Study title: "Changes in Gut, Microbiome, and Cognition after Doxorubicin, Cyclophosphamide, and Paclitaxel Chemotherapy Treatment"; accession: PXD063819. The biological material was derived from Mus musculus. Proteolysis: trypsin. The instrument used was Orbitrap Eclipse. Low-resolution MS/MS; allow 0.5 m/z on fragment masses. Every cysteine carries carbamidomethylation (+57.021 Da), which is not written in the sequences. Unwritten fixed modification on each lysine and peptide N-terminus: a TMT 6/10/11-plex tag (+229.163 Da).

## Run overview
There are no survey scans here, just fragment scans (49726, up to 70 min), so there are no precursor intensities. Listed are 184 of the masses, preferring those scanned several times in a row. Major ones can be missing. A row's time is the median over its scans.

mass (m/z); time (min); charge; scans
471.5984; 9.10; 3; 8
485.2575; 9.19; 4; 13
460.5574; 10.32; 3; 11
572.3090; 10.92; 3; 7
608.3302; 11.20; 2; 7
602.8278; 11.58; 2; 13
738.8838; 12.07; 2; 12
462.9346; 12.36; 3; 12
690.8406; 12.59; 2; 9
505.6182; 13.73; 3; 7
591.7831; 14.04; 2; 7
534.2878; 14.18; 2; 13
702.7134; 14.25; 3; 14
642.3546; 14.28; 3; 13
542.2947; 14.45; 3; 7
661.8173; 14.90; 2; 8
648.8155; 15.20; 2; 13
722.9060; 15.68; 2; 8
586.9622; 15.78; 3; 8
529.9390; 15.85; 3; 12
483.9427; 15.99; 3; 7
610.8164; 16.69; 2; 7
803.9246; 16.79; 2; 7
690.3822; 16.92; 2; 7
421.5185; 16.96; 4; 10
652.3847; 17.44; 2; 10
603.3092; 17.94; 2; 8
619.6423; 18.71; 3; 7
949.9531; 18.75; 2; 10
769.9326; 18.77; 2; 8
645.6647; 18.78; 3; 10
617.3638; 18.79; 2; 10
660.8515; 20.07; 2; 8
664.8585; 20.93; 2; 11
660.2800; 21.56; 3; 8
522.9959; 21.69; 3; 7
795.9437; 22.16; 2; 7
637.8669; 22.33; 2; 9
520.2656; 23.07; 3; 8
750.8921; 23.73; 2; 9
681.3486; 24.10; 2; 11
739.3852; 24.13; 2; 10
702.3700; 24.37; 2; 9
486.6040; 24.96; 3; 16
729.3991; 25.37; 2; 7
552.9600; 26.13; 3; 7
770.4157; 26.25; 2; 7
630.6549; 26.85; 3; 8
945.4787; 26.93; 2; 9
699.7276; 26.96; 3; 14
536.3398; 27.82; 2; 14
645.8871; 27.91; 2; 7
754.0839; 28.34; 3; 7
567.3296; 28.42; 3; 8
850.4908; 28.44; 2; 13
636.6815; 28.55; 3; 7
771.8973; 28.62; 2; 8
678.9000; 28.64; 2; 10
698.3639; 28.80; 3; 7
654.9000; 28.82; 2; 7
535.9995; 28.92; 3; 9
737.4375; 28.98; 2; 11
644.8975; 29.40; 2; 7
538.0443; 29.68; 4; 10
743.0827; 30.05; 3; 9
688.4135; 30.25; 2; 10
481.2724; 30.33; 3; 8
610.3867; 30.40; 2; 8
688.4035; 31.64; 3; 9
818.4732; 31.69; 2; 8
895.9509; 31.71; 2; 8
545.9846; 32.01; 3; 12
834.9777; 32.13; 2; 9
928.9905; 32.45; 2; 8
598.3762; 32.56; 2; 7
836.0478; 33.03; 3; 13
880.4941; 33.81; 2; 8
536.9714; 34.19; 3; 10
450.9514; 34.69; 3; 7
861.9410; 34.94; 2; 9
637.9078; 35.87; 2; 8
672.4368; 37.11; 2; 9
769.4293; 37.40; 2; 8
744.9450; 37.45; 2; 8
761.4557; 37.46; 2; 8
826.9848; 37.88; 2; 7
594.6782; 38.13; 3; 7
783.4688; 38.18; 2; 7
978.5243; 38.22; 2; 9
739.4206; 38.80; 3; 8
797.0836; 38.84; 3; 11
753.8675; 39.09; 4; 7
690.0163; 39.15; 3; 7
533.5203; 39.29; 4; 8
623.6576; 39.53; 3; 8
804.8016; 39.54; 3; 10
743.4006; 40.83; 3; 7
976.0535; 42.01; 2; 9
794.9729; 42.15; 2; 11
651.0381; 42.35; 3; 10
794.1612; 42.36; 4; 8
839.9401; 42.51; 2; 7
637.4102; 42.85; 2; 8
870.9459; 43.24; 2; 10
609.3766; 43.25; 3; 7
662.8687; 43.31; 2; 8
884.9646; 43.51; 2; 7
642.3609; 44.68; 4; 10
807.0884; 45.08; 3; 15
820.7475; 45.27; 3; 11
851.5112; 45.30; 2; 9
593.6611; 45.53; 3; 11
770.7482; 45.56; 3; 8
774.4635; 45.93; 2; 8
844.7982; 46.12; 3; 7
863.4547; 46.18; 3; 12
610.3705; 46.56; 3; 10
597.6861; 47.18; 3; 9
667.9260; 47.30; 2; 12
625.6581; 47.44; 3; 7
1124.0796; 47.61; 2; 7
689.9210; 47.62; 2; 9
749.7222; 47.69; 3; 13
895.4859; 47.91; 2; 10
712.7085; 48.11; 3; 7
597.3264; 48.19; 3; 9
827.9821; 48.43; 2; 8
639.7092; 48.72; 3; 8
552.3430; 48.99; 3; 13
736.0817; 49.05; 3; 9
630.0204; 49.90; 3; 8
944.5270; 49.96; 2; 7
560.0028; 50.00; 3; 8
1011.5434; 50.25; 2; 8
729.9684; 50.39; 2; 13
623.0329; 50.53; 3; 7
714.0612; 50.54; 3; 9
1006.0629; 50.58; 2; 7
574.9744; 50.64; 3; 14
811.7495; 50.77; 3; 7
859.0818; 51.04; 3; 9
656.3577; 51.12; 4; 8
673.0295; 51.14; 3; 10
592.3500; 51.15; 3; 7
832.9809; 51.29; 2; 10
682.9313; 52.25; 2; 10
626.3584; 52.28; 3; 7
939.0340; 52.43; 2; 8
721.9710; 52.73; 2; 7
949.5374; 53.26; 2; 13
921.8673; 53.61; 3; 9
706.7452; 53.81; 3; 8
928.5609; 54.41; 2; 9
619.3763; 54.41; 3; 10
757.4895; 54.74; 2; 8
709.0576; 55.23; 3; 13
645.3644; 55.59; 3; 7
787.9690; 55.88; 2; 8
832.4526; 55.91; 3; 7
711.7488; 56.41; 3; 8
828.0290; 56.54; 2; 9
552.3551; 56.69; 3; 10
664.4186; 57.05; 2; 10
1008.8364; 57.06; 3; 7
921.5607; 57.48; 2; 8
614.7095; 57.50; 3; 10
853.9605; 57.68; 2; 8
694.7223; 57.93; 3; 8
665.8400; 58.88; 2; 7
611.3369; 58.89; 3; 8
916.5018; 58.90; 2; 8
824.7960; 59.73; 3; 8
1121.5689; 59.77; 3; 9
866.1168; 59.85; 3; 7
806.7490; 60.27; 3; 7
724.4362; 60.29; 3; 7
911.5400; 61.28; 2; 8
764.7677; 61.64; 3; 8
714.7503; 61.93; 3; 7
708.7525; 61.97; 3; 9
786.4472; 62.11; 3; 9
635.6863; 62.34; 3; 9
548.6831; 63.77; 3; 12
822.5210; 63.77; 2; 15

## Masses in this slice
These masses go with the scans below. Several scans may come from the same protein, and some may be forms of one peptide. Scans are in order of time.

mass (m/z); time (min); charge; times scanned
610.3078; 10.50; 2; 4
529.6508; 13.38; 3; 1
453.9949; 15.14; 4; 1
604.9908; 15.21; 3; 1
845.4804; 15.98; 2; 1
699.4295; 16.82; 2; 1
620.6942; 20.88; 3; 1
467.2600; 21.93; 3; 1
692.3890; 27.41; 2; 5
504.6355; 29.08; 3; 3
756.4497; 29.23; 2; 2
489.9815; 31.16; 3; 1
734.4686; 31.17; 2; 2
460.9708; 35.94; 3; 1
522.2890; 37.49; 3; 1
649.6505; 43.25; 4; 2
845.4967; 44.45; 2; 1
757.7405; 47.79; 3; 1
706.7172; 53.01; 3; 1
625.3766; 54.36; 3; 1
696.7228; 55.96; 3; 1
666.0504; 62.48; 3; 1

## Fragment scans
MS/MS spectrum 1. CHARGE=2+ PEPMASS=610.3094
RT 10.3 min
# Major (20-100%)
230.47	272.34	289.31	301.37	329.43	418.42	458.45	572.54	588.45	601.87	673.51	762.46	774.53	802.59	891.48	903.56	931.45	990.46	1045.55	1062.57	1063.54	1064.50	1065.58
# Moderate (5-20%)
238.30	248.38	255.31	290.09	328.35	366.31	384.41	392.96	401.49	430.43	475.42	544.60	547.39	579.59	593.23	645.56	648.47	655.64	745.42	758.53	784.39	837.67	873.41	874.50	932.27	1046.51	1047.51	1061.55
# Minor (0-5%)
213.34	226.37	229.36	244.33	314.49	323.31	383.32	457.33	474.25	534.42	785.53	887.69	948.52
Explained peaks:
ion	m/z
y2	289.31
a1	301.37
b1	329.43
y3	418.42
a2	430.43
b2	458.45
a3	544.60
y4	547.39
b3	572.54
a4	645.56
y5	648.47
b4-H2O	655.64
b4	673.51
y6-NH3	745.42
y6	762.46
a5	774.53
b5	802.59
y7-H2O	873.41
y7	891.48
a6	903.56
b6	931.45
b6 M+1	932.27
b7	1045.55
b7 M+1	1046.51
Best match: VENTEENR
Estimated probability: 0.99
From: Fructose-bisphosphate aldolase B (Aldob, Q91Y97) (or a close relative)

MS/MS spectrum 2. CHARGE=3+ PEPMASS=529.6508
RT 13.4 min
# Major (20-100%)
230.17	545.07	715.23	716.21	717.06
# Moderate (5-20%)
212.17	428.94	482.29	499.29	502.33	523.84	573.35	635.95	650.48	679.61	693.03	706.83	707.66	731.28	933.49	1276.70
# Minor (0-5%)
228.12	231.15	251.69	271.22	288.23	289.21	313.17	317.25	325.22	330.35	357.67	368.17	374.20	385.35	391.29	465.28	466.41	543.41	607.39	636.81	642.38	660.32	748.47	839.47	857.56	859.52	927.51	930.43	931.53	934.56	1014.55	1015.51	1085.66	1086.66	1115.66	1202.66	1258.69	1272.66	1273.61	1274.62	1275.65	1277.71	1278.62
Explained peaks:
ion	m/z
y2-NH3	271.22
y2	288.23
b1	317.25
b2	374.20
y5++	428.94
y4-NH3	482.29
y4	499.29
b3	502.33
p-H2O+++	523.84
y8++	543.41
b7++	545.07
b4	573.35
y10++	635.95
b5-H2O	642.38
b9++	650.48
b5	660.32
b6	731.28
y7	1014.55
y7 M+1	1015.51
y8	1085.66
y8 M+1	1086.66
Best match: SGQASAKPNLR
Estimated probability: 0.99
From: Peroxisomal bifunctional enzyme (Ehhadh, Q9DBM2)

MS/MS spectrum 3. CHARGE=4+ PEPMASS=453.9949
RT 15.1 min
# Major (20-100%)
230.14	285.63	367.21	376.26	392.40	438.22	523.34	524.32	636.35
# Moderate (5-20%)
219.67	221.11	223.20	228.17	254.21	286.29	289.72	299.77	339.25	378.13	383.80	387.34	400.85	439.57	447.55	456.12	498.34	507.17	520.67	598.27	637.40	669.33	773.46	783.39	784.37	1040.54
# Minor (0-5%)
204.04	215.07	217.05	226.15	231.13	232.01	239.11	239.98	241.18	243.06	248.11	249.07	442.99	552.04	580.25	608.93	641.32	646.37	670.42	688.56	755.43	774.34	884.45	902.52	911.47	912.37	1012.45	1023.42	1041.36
Explained peaks:
ion	m/z
b2++	219.67
b3++	299.77
a1	339.25
b1	367.21
y1	376.26
b5++	392.40
b2	438.22
b6++	456.12
b7++	520.67
y2	523.34
y2 M+1	524.32
b3	598.27
y3	636.35
y3 M+1	637.40
a4	641.32
b4	669.33
b4 M+1	670.42
y9++	688.56
y4-H2O	755.43
y4	773.46
y4 M+1	774.34
b5	783.39
b5 M+1	784.37
y5	902.52
b6	911.47
b7-NH3	1023.42
b7	1040.54
b7 M+1	1041.36
Best match: HACANQEHIFK
Estimated probability: 0.99
From: Agrin (Agrn, A2ASQ1)

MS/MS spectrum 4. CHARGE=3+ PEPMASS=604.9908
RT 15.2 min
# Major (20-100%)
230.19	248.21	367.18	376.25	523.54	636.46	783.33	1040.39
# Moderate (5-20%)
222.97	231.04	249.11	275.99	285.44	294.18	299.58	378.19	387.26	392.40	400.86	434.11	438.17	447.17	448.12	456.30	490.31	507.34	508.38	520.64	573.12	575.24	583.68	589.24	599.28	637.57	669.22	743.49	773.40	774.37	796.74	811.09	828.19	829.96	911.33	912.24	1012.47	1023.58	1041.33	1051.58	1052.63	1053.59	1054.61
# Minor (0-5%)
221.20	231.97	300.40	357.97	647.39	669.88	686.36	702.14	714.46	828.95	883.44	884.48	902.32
Same neutral mass as scan 3, in a different charge state and at about the same time. Shared peaks include that scan's b6, b6++, b7, b7++, y1, y2, y3 and y4.
Explained peaks:
ion	m/z
b3++	299.58
b1	367.18
y1	376.25
b5++	392.40
b2	438.17
b6-H2O++	447.17
b6++	456.30
b7++	520.64
y2	523.54
y7++	573.12
b8++	589.24
y3	636.46
y3 M+1	637.57
b4	669.22
y4	773.40
y4 M+1	774.37
b5	783.33
y5-H2O	884.48
b6	911.33
b7	1040.39
b7 M+1	1041.33
Best match: HACANQEHIFK
Estimated probability: 0.99
From: Agrin (Agrn, A2ASQ1)

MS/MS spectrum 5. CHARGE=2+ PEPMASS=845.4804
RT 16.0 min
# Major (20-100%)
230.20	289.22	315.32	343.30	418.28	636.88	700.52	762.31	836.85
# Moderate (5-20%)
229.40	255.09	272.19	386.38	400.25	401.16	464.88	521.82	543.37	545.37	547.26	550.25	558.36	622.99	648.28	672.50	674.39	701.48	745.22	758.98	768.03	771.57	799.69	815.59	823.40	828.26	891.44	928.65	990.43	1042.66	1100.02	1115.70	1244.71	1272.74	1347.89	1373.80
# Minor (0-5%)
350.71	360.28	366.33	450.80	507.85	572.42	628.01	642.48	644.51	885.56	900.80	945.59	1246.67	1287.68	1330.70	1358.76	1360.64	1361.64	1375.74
Against scan 1, this peptide measures about 470.34 Da heavier. Shared peaks include scan 1's y2, y3, y4, y5, y6 and y7. Moved by the same mass: that scan's b1 to 799.69 (b3 here), b2 to 928.65 (b4 here), b3 to 1042.66 (b5 here), b5 to 1272.74 (b7 here).
Explained peaks:
ion	m/z
y2-NH3	272.19
y2	289.22
a1	315.32
b1	343.30
y3-H2O	400.25
y3-NH3	401.16
y3	418.28
y4	547.26
b6++	572.42
b7++	636.88
y5	648.28
a2	672.50
y9++	674.39
b2	700.52
b2 M+1	701.48
y6	762.31
a3	771.57
b3	799.69
p-H2O++	836.85
y7	891.44
a4	900.80
b4	928.65
y8	990.43
b5	1042.66
a6	1115.70
b7	1272.74
y9-NH3	1330.70
y9	1347.89
a8	1373.80
Best match: IKVENTEENR
Estimated probability: 0.99
From: Fructose-bisphosphate aldolase B (Aldob, Q91Y97)

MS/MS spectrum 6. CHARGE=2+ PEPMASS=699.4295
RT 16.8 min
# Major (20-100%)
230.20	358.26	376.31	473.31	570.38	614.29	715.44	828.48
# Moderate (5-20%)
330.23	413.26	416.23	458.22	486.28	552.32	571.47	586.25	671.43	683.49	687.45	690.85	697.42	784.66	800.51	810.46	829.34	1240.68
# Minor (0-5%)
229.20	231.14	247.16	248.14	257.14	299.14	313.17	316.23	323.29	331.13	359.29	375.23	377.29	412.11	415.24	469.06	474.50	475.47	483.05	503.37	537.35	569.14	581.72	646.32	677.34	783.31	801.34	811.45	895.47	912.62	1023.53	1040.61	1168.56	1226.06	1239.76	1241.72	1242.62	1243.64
Explained peaks:
ion	m/z
a1	330.23
b1	358.26
y1	376.31
y1 M+1	377.29
a2	458.22
y2	473.31
y2 M+1	474.50
b2	486.28
y3-H2O	552.32
y3	570.38
y3 M+1	571.47
b3	614.29
y4	683.49
a4	687.45
b4-H2O	697.42
b4	715.44
y5	784.66
a5	800.51
b5-H2O	810.46
b5	828.48
b5 M+1	829.34
y6	912.62
y7	1040.61
Best match: QQQTIPPK
Estimated probability: 0.99
From: Agrin (Agrn, A2ASQ1)

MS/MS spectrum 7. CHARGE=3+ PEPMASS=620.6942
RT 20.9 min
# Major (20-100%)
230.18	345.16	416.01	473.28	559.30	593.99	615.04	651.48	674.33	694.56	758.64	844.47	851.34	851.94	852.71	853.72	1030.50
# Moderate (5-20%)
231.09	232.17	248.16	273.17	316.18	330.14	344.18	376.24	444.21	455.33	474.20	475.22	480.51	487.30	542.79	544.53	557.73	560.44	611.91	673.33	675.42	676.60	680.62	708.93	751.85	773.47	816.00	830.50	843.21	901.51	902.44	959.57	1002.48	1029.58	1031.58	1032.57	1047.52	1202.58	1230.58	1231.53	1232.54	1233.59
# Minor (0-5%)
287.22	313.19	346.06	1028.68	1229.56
Explained peaks:
ion	m/z
b1	345.16
y1	376.24
y3++	416.01
b2	444.21
y2-H2O	455.33
y2	473.28
y2 M+1	474.20
y4++	480.51
y5++	544.53
b3	559.30
b3 M+1	560.44
y6++	593.99
p-H2O+++	615.04
y7++	651.48
b4	674.33
b4 M+1	675.42
b8++	694.56
y8++	708.93
y9++	758.64
b5	773.47
y3	830.50
b6	901.51
b6 M+1	902.44
y4	959.57
b7	1030.50
b7 M+1	1031.58
Best match: DVDDVQEKPK
Estimated probability: 0.99
From: Molybdopterin synthase catalytic subunit (Mocs2, Q9Z223)

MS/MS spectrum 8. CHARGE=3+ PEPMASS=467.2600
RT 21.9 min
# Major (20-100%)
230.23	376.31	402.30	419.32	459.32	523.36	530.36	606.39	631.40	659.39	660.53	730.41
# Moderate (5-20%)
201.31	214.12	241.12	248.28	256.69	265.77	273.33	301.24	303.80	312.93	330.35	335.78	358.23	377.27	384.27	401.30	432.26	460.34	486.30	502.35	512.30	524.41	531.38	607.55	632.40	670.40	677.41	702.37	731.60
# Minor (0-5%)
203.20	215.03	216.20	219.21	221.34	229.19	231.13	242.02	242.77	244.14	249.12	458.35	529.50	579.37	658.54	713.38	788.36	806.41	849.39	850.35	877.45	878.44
Explained peaks:
ion	m/z
a1	273.33
b1	301.24
b4++	330.35
y3++	335.78
y1	376.31
y1 M+1	377.27
b2-H2O	384.27
b2	402.30
a3	502.35
b3-H2O	512.30
y2	523.36
y2 M+1	524.41
b3	530.36
b3 M+1	531.38
b4	659.39
b4 M+1	660.53
y3	670.40
b5-NH3	713.38
b5	730.41
b5 M+1	731.60
b6	877.45
b6 M+1	878.44
Best match: ATQEAFM[+15.9949]K
Estimated probability: 0.99
From: Fructose-bisphosphate aldolase B (Aldob, Q91Y97)

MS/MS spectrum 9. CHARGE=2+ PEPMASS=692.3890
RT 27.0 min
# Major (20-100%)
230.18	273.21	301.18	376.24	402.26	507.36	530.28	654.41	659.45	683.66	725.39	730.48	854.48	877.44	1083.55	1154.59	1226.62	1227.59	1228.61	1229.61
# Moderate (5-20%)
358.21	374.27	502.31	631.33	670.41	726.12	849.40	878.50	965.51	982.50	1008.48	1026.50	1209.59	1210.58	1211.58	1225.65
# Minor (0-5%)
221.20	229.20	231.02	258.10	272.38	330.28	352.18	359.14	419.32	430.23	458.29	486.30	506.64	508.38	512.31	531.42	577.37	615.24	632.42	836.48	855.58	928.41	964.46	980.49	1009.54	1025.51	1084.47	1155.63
Relative to scan 8, this peptide measures about 15.99 Da lighter. Recurring here: scan 8's b1, b2, b3, b4, b5, b6 and y1. Shifted by that mass: scan 8's y2 to 507.36, y3 to 654.41.
Explained peaks:
ion	m/z
a1	273.21
b1	301.18
y1-H2O	358.21
a2	374.27
y1	376.24
b2	402.26
a3	502.31
y2	507.36
y2 M+1	508.38
b3-H2O	512.31
b3	530.28
b3 M+1	531.42
a4	631.33
y3	654.41
b4	659.45
p-H2O++	683.66
y4	725.39
b5	730.48
y5-H2O	836.48
a6	849.40
y5	854.48
y5 M+1	855.58
b6	877.44
b6 M+1	878.50
y6-H2O	964.46
y6-NH3	965.51
a7	980.49
y6	982.50
b7	1008.48
b7 M+1	1009.54
y7	1083.55
y7 M+1	1084.47
Best match: ATQEAFMK
Estimated probability: 0.99
From: Fructose-bisphosphate aldolase B (Aldob, Q91Y97)

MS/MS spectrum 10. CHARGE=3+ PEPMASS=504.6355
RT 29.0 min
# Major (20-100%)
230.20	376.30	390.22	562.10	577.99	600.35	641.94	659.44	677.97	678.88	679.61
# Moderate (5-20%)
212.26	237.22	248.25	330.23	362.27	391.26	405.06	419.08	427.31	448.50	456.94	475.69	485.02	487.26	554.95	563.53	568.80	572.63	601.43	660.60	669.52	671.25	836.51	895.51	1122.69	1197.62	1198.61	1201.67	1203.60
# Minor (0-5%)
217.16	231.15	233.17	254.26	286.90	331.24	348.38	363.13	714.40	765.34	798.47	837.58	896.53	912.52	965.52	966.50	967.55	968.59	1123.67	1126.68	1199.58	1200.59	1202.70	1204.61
Explained peaks:
ion	m/z
y3++	330.23
a1	362.27
y1	376.30
b1	390.22
b1 M+1	391.26
b5++	427.31
y5++	456.94
b2	487.26
y7++	562.10
b7++	568.80
b3	600.35
b3 M+1	601.43
y3	659.44
y3 M+1	660.60
y4-NH3	798.47
b5-NH3	836.51
b5-NH3 M+1	837.58
y5-NH3	895.51
y5-NH3 M+1	896.53
y5	912.52
y7	1122.69
y7 M+1	1123.67
Best match: CPLPRPWK
Estimated probability: 0.99
From: Fructose-bisphosphate aldolase B (Aldob, Q91Y97)

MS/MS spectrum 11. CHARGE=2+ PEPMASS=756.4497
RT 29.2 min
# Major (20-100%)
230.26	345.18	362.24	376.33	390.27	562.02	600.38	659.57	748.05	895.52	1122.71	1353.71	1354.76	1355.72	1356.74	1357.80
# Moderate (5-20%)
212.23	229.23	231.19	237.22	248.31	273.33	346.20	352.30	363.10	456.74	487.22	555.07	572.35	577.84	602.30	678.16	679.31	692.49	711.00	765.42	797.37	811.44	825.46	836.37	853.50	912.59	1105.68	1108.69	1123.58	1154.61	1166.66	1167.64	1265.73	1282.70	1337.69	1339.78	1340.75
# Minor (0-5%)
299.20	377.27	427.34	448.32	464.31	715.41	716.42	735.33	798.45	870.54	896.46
The same neutral mass as scan 10, in a different charge state and at about the same time. Shared peaks include scan 10's b3, b5++, y1, y3, y5, y5++, y7 and y7++.
Explained peaks:
ion	m/z
a1	362.24
y1	376.33
y1 M+1	377.27
b1	390.27
b5++	427.34
y5++	456.74
b2	487.22
y7++	562.02
a3	572.35
b3	600.38
y3	659.57
a5	825.46
b5	853.50
y5-NH3	895.52
y5-NH3 M+1	896.46
y5	912.59
y7-NH3	1105.68
a7	1108.69
y7	1122.71
y7 M+1	1123.58
Best match: CPLPRPWK
Estimated probability: 0.99
From: Fructose-bisphosphate aldolase B (Aldob, Q91Y97)

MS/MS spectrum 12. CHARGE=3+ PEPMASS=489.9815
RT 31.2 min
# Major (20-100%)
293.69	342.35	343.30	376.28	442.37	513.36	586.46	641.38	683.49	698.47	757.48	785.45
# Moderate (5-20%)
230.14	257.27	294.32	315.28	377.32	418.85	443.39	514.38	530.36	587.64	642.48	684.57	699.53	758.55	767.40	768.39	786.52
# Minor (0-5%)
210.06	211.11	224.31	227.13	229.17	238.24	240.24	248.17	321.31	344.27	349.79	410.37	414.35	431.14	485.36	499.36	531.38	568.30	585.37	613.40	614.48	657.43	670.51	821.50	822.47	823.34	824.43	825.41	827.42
Explained peaks:
ion	m/z
y3++	293.69
a1	315.28
y4++	342.35
b5++	349.79
y1	376.28
y1 M+1	377.32
b2	442.37
b2 M+1	443.39
a3	485.36
b3	513.36
b3 M+1	514.38
y3	586.46
y3 M+1	587.64
a4	613.40
b4	641.38
b4 M+1	642.48
y4	683.49
y4 M+1	684.57
b5	698.47
b5 M+1	699.53
a6	757.48
b6-H2O	767.40
b6-H2O M+1	768.39
b6	785.45
b6 M+1	786.52
Best match: LVAQGSPPLK
Estimated probability: 0.99
From: Peroxisomal bifunctional enzyme (Ehhadh, Q9DBM2)

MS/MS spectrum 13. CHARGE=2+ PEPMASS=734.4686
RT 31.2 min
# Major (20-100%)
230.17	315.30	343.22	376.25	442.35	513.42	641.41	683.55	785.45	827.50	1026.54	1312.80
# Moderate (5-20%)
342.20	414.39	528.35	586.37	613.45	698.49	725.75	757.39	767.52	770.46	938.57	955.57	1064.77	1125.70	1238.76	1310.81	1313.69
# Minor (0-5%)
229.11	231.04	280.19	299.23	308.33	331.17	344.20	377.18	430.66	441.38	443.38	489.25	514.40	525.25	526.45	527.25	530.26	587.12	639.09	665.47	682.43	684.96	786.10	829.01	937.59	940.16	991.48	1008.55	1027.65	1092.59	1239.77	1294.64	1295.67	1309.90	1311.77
The same neutral mass as scan 12, in a different charge state and at about the same time. Recurring here: scan 12's b2, b3, b4, b5, b6, y1, y3 and y4.
Explained peaks:
ion	m/z
a1	315.30
b1	343.22
y1	376.25
y1 M+1	377.18
b2	442.35
b2 M+1	443.38
y2	489.25
b3	513.42
b3 M+1	514.40
y3	586.37
a4	613.45
b4	641.41
y4-H2O	665.47
y4	683.55
b5	698.49
p-H2O++	725.75
b6-H2O	767.52
y5	770.46
b6	785.45
y6	827.50
y7-H2O	937.59
y7-NH3	938.57
y7	955.57
y8-H2O	1008.55
y8	1026.54
y8 M+1	1027.65
b9	1092.59
y9	1125.70
Best match: LVAQGSPPLK
Estimated probability: 0.99
From: Peroxisomal bifunctional enzyme (Ehhadh, Q9DBM2)

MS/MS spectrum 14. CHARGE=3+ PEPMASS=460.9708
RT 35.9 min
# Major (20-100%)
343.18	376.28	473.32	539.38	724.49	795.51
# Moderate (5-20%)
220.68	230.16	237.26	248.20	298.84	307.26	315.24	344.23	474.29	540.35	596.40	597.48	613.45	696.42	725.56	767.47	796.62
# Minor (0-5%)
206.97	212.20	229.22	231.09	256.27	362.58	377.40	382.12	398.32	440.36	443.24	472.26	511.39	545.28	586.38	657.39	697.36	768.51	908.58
Explained peaks:
ion	m/z
y2++	237.26
b4++	298.84
a1	315.24
b1	343.18
y1	376.28
y1 M+1	377.40
b6++	398.32
b2	440.36
y2	473.32
y2 M+1	474.29
b3	539.38
b3 M+1	540.35
y3	586.38
b4	596.40
b4 M+1	597.48
y4	657.39
b5	724.49
b5 M+1	725.56
b6	795.51
b6 M+1	796.62
b7	908.58
Best match: LPVGQALPK
Estimated probability: 0.99
From: Agrin (Agrn, A2ASQ1)

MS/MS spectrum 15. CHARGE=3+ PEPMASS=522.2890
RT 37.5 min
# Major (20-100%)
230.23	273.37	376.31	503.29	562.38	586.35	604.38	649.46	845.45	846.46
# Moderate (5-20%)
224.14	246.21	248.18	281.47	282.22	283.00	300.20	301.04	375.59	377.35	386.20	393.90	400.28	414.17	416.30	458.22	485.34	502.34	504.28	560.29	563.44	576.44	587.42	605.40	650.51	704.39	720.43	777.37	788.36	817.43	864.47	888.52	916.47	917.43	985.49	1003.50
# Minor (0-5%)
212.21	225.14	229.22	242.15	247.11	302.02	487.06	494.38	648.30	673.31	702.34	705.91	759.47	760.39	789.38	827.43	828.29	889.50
Explained peaks:
ion	m/z
y1	376.31
y1 M+1	377.35
b6-H2O++	414.17
b1	416.30
b2-H2O	485.34
b8++	502.34
b2	503.29
b2 M+1	504.28
y2	562.38
y2 M+1	563.44
a3	576.44
b3-H2O or b9-H2O++	586.35
b3	604.38
b3 M+1	605.40
y3	649.46
y3 M+1	650.51
y4	720.43
y5-H2O	759.47
y5	777.37
b5	788.36
b5 M+1	789.38
b6-H2O	827.43
b6	845.45
b6 M+1	846.46
y6	864.47
b7	916.47
b7 M+1	917.43
b8-H2O	985.49
b8	1003.50
Best match: WSTPSGASWK
Estimated probability: 0.99
From: Peroxisomal bifunctional enzyme (Ehhadh, Q9DBM2)

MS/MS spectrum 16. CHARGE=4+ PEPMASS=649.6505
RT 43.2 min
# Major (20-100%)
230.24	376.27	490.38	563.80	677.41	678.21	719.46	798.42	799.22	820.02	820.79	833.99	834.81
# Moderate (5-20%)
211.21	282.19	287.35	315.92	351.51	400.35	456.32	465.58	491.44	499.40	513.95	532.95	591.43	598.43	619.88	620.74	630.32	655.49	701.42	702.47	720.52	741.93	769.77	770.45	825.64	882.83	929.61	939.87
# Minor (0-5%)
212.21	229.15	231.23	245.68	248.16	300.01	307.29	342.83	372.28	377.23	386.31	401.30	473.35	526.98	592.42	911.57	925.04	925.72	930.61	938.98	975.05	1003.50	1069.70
Explained peaks:
ion	m/z
y2++	245.68
a2	372.28
y1	376.27
y1 M+1	377.23
b2	400.35
b2 M+1	401.30
y7++	465.58
y2-NH3	473.35
y2	490.38
y2 M+1	491.44
b3	499.40
b7++	563.80
y3	591.43
y3 M+1	592.42
b4	598.43
b8++	619.88
b5	655.49
b9++	677.41
y5-H2O	701.42
y5	719.46
y5 M+1	720.52
b10++	741.93
b12++	798.42
b13++	833.99
b14++	882.83
y7-H2O	911.57
y7	929.61
y7 M+1	930.61
Best match: GIVVGIKLDQGGAPLAGTNK
Estimated probability: 0.99
From: Fructose-bisphosphate aldolase B (Aldob, Q91Y97)

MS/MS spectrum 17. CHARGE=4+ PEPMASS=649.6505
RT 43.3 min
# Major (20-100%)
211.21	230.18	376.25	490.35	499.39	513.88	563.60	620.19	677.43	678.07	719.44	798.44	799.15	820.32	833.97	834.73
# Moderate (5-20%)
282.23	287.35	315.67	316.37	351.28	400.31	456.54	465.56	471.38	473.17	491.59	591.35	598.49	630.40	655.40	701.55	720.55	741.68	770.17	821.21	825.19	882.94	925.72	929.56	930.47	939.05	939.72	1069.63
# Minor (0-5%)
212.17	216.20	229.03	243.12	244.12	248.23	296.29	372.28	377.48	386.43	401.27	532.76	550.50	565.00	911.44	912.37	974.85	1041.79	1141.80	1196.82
Same precursor as scan 16 and at about the same time. Shared peaks include that scan's b13++, b14++, y1, y2, y3, y5, y7 and y7++.
Explained peaks:
ion	m/z
b1 or y3-H2O++	287.35
y3++	296.29
a2	372.28
y1	376.25
b2	400.31
b2 M+1	401.27
y7++	465.56
a3	471.38
y2	490.35
b3	499.39
b7++	563.60
y3	591.35
b4	598.49
b8++	620.19
y4-H2O	630.40
b5	655.40
b9++	677.43
y5	719.44
y5 M+1	720.55
b10++	741.68
b11++	770.17
b12++	798.44
b13-H2O++	825.19
b13++	833.97
b14++	882.94
y7	929.56
y7 M+1	930.47
b15++	939.05
b16++	974.85
Best match: GIVVGIKLDQGGAPLAGTNK
Estimated probability: 0.99
From: Fructose-bisphosphate aldolase B (Aldob, Q91Y97)

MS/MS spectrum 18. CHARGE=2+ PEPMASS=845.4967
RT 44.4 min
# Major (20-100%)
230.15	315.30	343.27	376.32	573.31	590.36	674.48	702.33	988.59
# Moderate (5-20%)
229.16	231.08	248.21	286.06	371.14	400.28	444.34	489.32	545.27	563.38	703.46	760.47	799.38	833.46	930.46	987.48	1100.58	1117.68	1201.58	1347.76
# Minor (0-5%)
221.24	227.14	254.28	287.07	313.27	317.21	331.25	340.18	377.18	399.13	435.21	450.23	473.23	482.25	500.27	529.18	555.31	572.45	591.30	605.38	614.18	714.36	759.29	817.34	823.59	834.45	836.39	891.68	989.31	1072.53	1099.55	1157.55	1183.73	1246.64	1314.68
Explained peaks:
ion	m/z
a1	315.30
b1	343.27
y1	376.32
y1 M+1	377.18
b2	444.34
y2	489.32
a3	545.27
b3-H2O	555.31
y3-H2O	572.45
b3	573.31
y3	590.36
y3 M+1	591.30
y10++ or a4	674.48
b4	702.33
y4	703.46
y5	760.47
b5	799.38
y6	891.68
b6	930.46
b7	987.48
y7	988.59
a8	1072.53
y8-H2O	1099.55
y8	1117.68
b9-H2O	1183.73
b9	1201.58
y9	1246.64
b10	1314.68
y10	1347.76
Best match: ITEEPMGITLK
Estimated probability: 0.99
From: 55 kDa erythrocyte membrane protein (Mpp1, P70290)

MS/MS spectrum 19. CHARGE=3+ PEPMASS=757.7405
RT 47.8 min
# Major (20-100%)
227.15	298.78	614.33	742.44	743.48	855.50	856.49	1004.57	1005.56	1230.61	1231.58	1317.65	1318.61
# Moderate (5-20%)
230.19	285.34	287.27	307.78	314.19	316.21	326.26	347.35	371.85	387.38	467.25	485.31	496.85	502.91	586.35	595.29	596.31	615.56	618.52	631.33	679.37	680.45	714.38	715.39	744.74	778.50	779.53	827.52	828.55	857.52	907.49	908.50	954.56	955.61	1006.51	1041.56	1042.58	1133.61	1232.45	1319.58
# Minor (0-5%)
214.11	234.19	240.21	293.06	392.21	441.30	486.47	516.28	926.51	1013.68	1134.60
Explained peaks:
ion	m/z
b1	287.27
b4++	307.78
b5++	371.85
y3	387.38
b3-H2O	467.25
b3	485.31
b3 M+1	486.47
y8++	502.91
y4	516.28
a4	586.35
b4-H2O	596.31
b4	614.33
y5	679.37
y5 M+1	680.45
a5	714.38
b5	742.44
b5 M+1	743.48
y6	778.50
y6 M+1	779.53
a6	827.52
b6	855.50
b6 M+1	856.49
y7	907.49
y7 M+1	908.50
b7	954.56
b7 M+1	955.61
y8	1004.57
y8 M+1	1005.56
a8	1013.68
b8	1041.56
b8 M+1	1042.58
y9	1133.61
y9 M+1	1134.60
y10	1230.61
y10 M+1	1231.58
y11	1317.65
y11 M+1	1318.61
Best match: GPTEQLVSPEPEVYEIVR
Estimated probability: 0.99
From: Protein phosphatase 1B (Ppm1b, P36993)

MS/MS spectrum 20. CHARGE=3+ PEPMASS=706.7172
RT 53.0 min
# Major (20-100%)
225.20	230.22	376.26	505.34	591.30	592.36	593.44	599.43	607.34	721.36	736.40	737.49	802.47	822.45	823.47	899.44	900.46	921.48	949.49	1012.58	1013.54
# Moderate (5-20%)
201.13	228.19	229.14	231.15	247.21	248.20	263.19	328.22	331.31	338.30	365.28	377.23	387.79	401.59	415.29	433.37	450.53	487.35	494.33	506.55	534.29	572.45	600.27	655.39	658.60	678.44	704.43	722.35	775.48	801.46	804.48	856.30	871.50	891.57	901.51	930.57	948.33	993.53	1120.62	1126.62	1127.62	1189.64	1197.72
Explained peaks:
ion	m/z
b1	331.31
y1	376.26
y1 M+1	377.23
y2-H2O	487.35
b2	494.33
y2	505.34
y3	592.36
y3 M+1	593.44
b8++	599.43
b3	607.34
y4	721.36
y4 M+1	722.35
b4	736.40
b4 M+1	737.49
y5	822.45
y5 M+1	823.47
a5	871.50
b5	899.44
b5 M+1	900.46
y6	921.48
b6	1012.58
b7	1126.62
b7 M+1	1127.62
b8	1197.72
Best match: TYIEYLNAVTESEK
Estimated probability: 0.99
From: a variant or close relative of Agrin (Agrn, A2ASQ1)

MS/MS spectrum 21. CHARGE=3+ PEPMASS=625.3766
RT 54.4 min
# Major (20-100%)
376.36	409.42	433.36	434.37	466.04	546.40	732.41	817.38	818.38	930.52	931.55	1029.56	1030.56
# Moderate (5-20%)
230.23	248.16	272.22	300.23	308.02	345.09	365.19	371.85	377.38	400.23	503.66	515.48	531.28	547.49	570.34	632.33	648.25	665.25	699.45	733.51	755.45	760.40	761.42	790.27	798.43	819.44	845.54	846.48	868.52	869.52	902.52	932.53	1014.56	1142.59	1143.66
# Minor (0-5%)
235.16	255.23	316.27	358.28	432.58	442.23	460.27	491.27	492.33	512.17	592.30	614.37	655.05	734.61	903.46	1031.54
Explained peaks:
ion	m/z
y1-H2O	358.28
y1	376.36
y1 M+1	377.38
b6-H2O++	400.23
b6++	409.42
y2	433.36
y2 M+1	434.37
b2-H2O	442.23
b2	460.27
b7++	466.04
b8++	515.48
b3	531.28
y3	546.40
y3 M+1	547.49
b4-H2O	614.37
b4	632.33
b10++	665.25
y4	732.41
y4 M+1	733.51
b5	760.40
b5 M+1	761.42
b6	817.38
b6 M+1	818.38
y5	845.54
y5 M+1	846.48
b7	930.52
b7 M+1	931.55
b8	1029.56
b8 M+1	1030.56
b9	1142.59
Best match: TEATQGLVLWIGK
Estimated probability: 0.99
From: Agrin (Agrn, A2ASQ1)

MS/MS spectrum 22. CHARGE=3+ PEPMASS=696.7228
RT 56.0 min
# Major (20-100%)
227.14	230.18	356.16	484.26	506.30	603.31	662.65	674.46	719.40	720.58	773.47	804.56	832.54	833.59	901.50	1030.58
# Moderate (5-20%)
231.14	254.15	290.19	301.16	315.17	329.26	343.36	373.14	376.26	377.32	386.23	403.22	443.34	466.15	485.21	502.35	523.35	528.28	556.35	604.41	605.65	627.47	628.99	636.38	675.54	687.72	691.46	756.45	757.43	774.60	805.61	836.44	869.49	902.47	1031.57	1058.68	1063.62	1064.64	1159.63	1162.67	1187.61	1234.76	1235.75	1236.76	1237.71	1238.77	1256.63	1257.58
Explained peaks:
ion	m/z
y2	290.19
b1	343.36
y3-NH3	386.23
y3	403.22
y4-H2O	484.26
y4-H2O M+1	485.21
y4	502.35
b2	506.30
y5	603.31
y5 M+1	604.41
y11++	628.99
y6	674.46
y6 M+1	675.54
a5	691.46
b5	719.40
b5 M+1	720.58
y7-NH3	756.45
y7	773.47
y7 M+1	774.60
a6	804.56
b6	832.54
b6 M+1	833.59
y8	901.50
y8 M+1	902.47
y9	1030.58
y9 M+1	1031.57
b8	1058.68
y10	1159.63
b9	1187.61
y11	1256.63
y11 M+1	1257.58
Best match: LYVGGLPEEQVATVLDR
Estimated probability: 0.99
From: Agrin (Agrn, A2ASQ1)

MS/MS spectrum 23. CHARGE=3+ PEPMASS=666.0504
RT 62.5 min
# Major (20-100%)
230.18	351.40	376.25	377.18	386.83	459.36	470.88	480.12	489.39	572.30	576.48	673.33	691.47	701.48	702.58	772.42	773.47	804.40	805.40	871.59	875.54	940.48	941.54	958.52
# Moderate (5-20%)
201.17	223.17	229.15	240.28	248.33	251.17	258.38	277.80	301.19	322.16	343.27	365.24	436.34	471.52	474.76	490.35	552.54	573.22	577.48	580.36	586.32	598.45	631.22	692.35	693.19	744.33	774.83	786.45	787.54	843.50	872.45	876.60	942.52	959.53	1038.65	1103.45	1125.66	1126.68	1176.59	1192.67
Explained peaks:
ion	m/z
b3++	230.18
b1	301.19
b5++	351.40
y1	376.25
y1 M+1	377.18
b6++	386.83
b7++	436.34
b3	459.36
b8-H2O++	470.88
b8++	480.12
y2	489.39
y2 M+1	490.35
b9-H2O++	552.54
b4	572.30
y3	576.48
y3 M+1	577.48
y4-H2O or a5	673.33
y4	691.47
y4 M+1	692.35
b5	701.48
b5 M+1	702.58
b6	772.42
b6 M+1	773.47
y5-H2O	786.45
y5-H2O M+1	787.54
y5	804.40
b7	871.59
b7 M+1	872.45
y6	875.54
y6 M+1	876.60
b8	958.52
b8 M+1	959.53
y7	1038.65
y8	1125.66
b10	1192.67
Best match: AASLEAVSYAIDSLK
Estimated probability: 0.99
From: Molybdopterin synthase catalytic subunit (Mocs2, Q9Z223)

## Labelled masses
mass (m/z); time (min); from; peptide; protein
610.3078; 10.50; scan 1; VENTEENR; Aldob (or a close relative)
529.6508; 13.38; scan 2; SGQASAKPNLR; Ehhadh
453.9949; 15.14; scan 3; HACANQEHIFK; Agrn
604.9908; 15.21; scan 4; HACANQEHIFK; Agrn
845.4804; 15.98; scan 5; IKVENTEENR; Aldob
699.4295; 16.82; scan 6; QQQTIPPK; Agrn
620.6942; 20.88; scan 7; DVDDVQEKPK; Mocs2
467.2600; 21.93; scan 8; ATQEAFM[+15.9949]K; Aldob
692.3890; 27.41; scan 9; ATQEAFMK; Aldob
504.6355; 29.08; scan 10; CPLPRPWK; Aldob
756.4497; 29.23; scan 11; CPLPRPWK; Aldob
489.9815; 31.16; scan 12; LVAQGSPPLK; Ehhadh
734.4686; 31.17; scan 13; LVAQGSPPLK; Ehhadh
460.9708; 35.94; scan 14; LPVGQALPK; Agrn
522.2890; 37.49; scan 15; WSTPSGASWK; Ehhadh
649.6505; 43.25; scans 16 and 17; GIVVGIKLDQGGAPLAGTNK; Aldob
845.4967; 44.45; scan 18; ITEEPMGITLK; Mpp1
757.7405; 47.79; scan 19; GPTEQLVSPEPEVYEIVR; Ppm1b
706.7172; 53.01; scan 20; TYIEYLNAVTESEK; a variant or close relative of Agrn
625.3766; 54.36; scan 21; TEATQGLVLWIGK; Agrn
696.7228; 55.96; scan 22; LYVGGLPEEQVATVLDR; Agrn
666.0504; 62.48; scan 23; AASLEAVSYAIDSLK; Mocs2

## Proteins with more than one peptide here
- Scans 1, 5, 8, 9, 10, 11, 16 and 17: 5 peptides of Fructose-bisphosphate aldolase B (Aldob, Q91Y97). These scans cover residues 47-56, 102-121, 290-297 and 323-330 of its 364 residues. 1 of the peptides could also come from a close relative.
- Scans 2, 12, 13 and 15: 3 peptides of Peroxisomal bifunctional enzyme (Ehhadh, Q9DBM2). These scans cover residues 279-288, 349-359 and 696-705 of its 718 residues.
- Scans 3, 4, 6, 14, 20, 21 and 22: 6 peptides of Agrin (Agrn, A2ASQ1) or of its close relatives.
- Scans 7 and 23: 2 peptides of Molybdopterin synthase catalytic subunit (Mocs2, Q9Z223). These scans cover residues 35-44 and 145-159 of its 189 residues.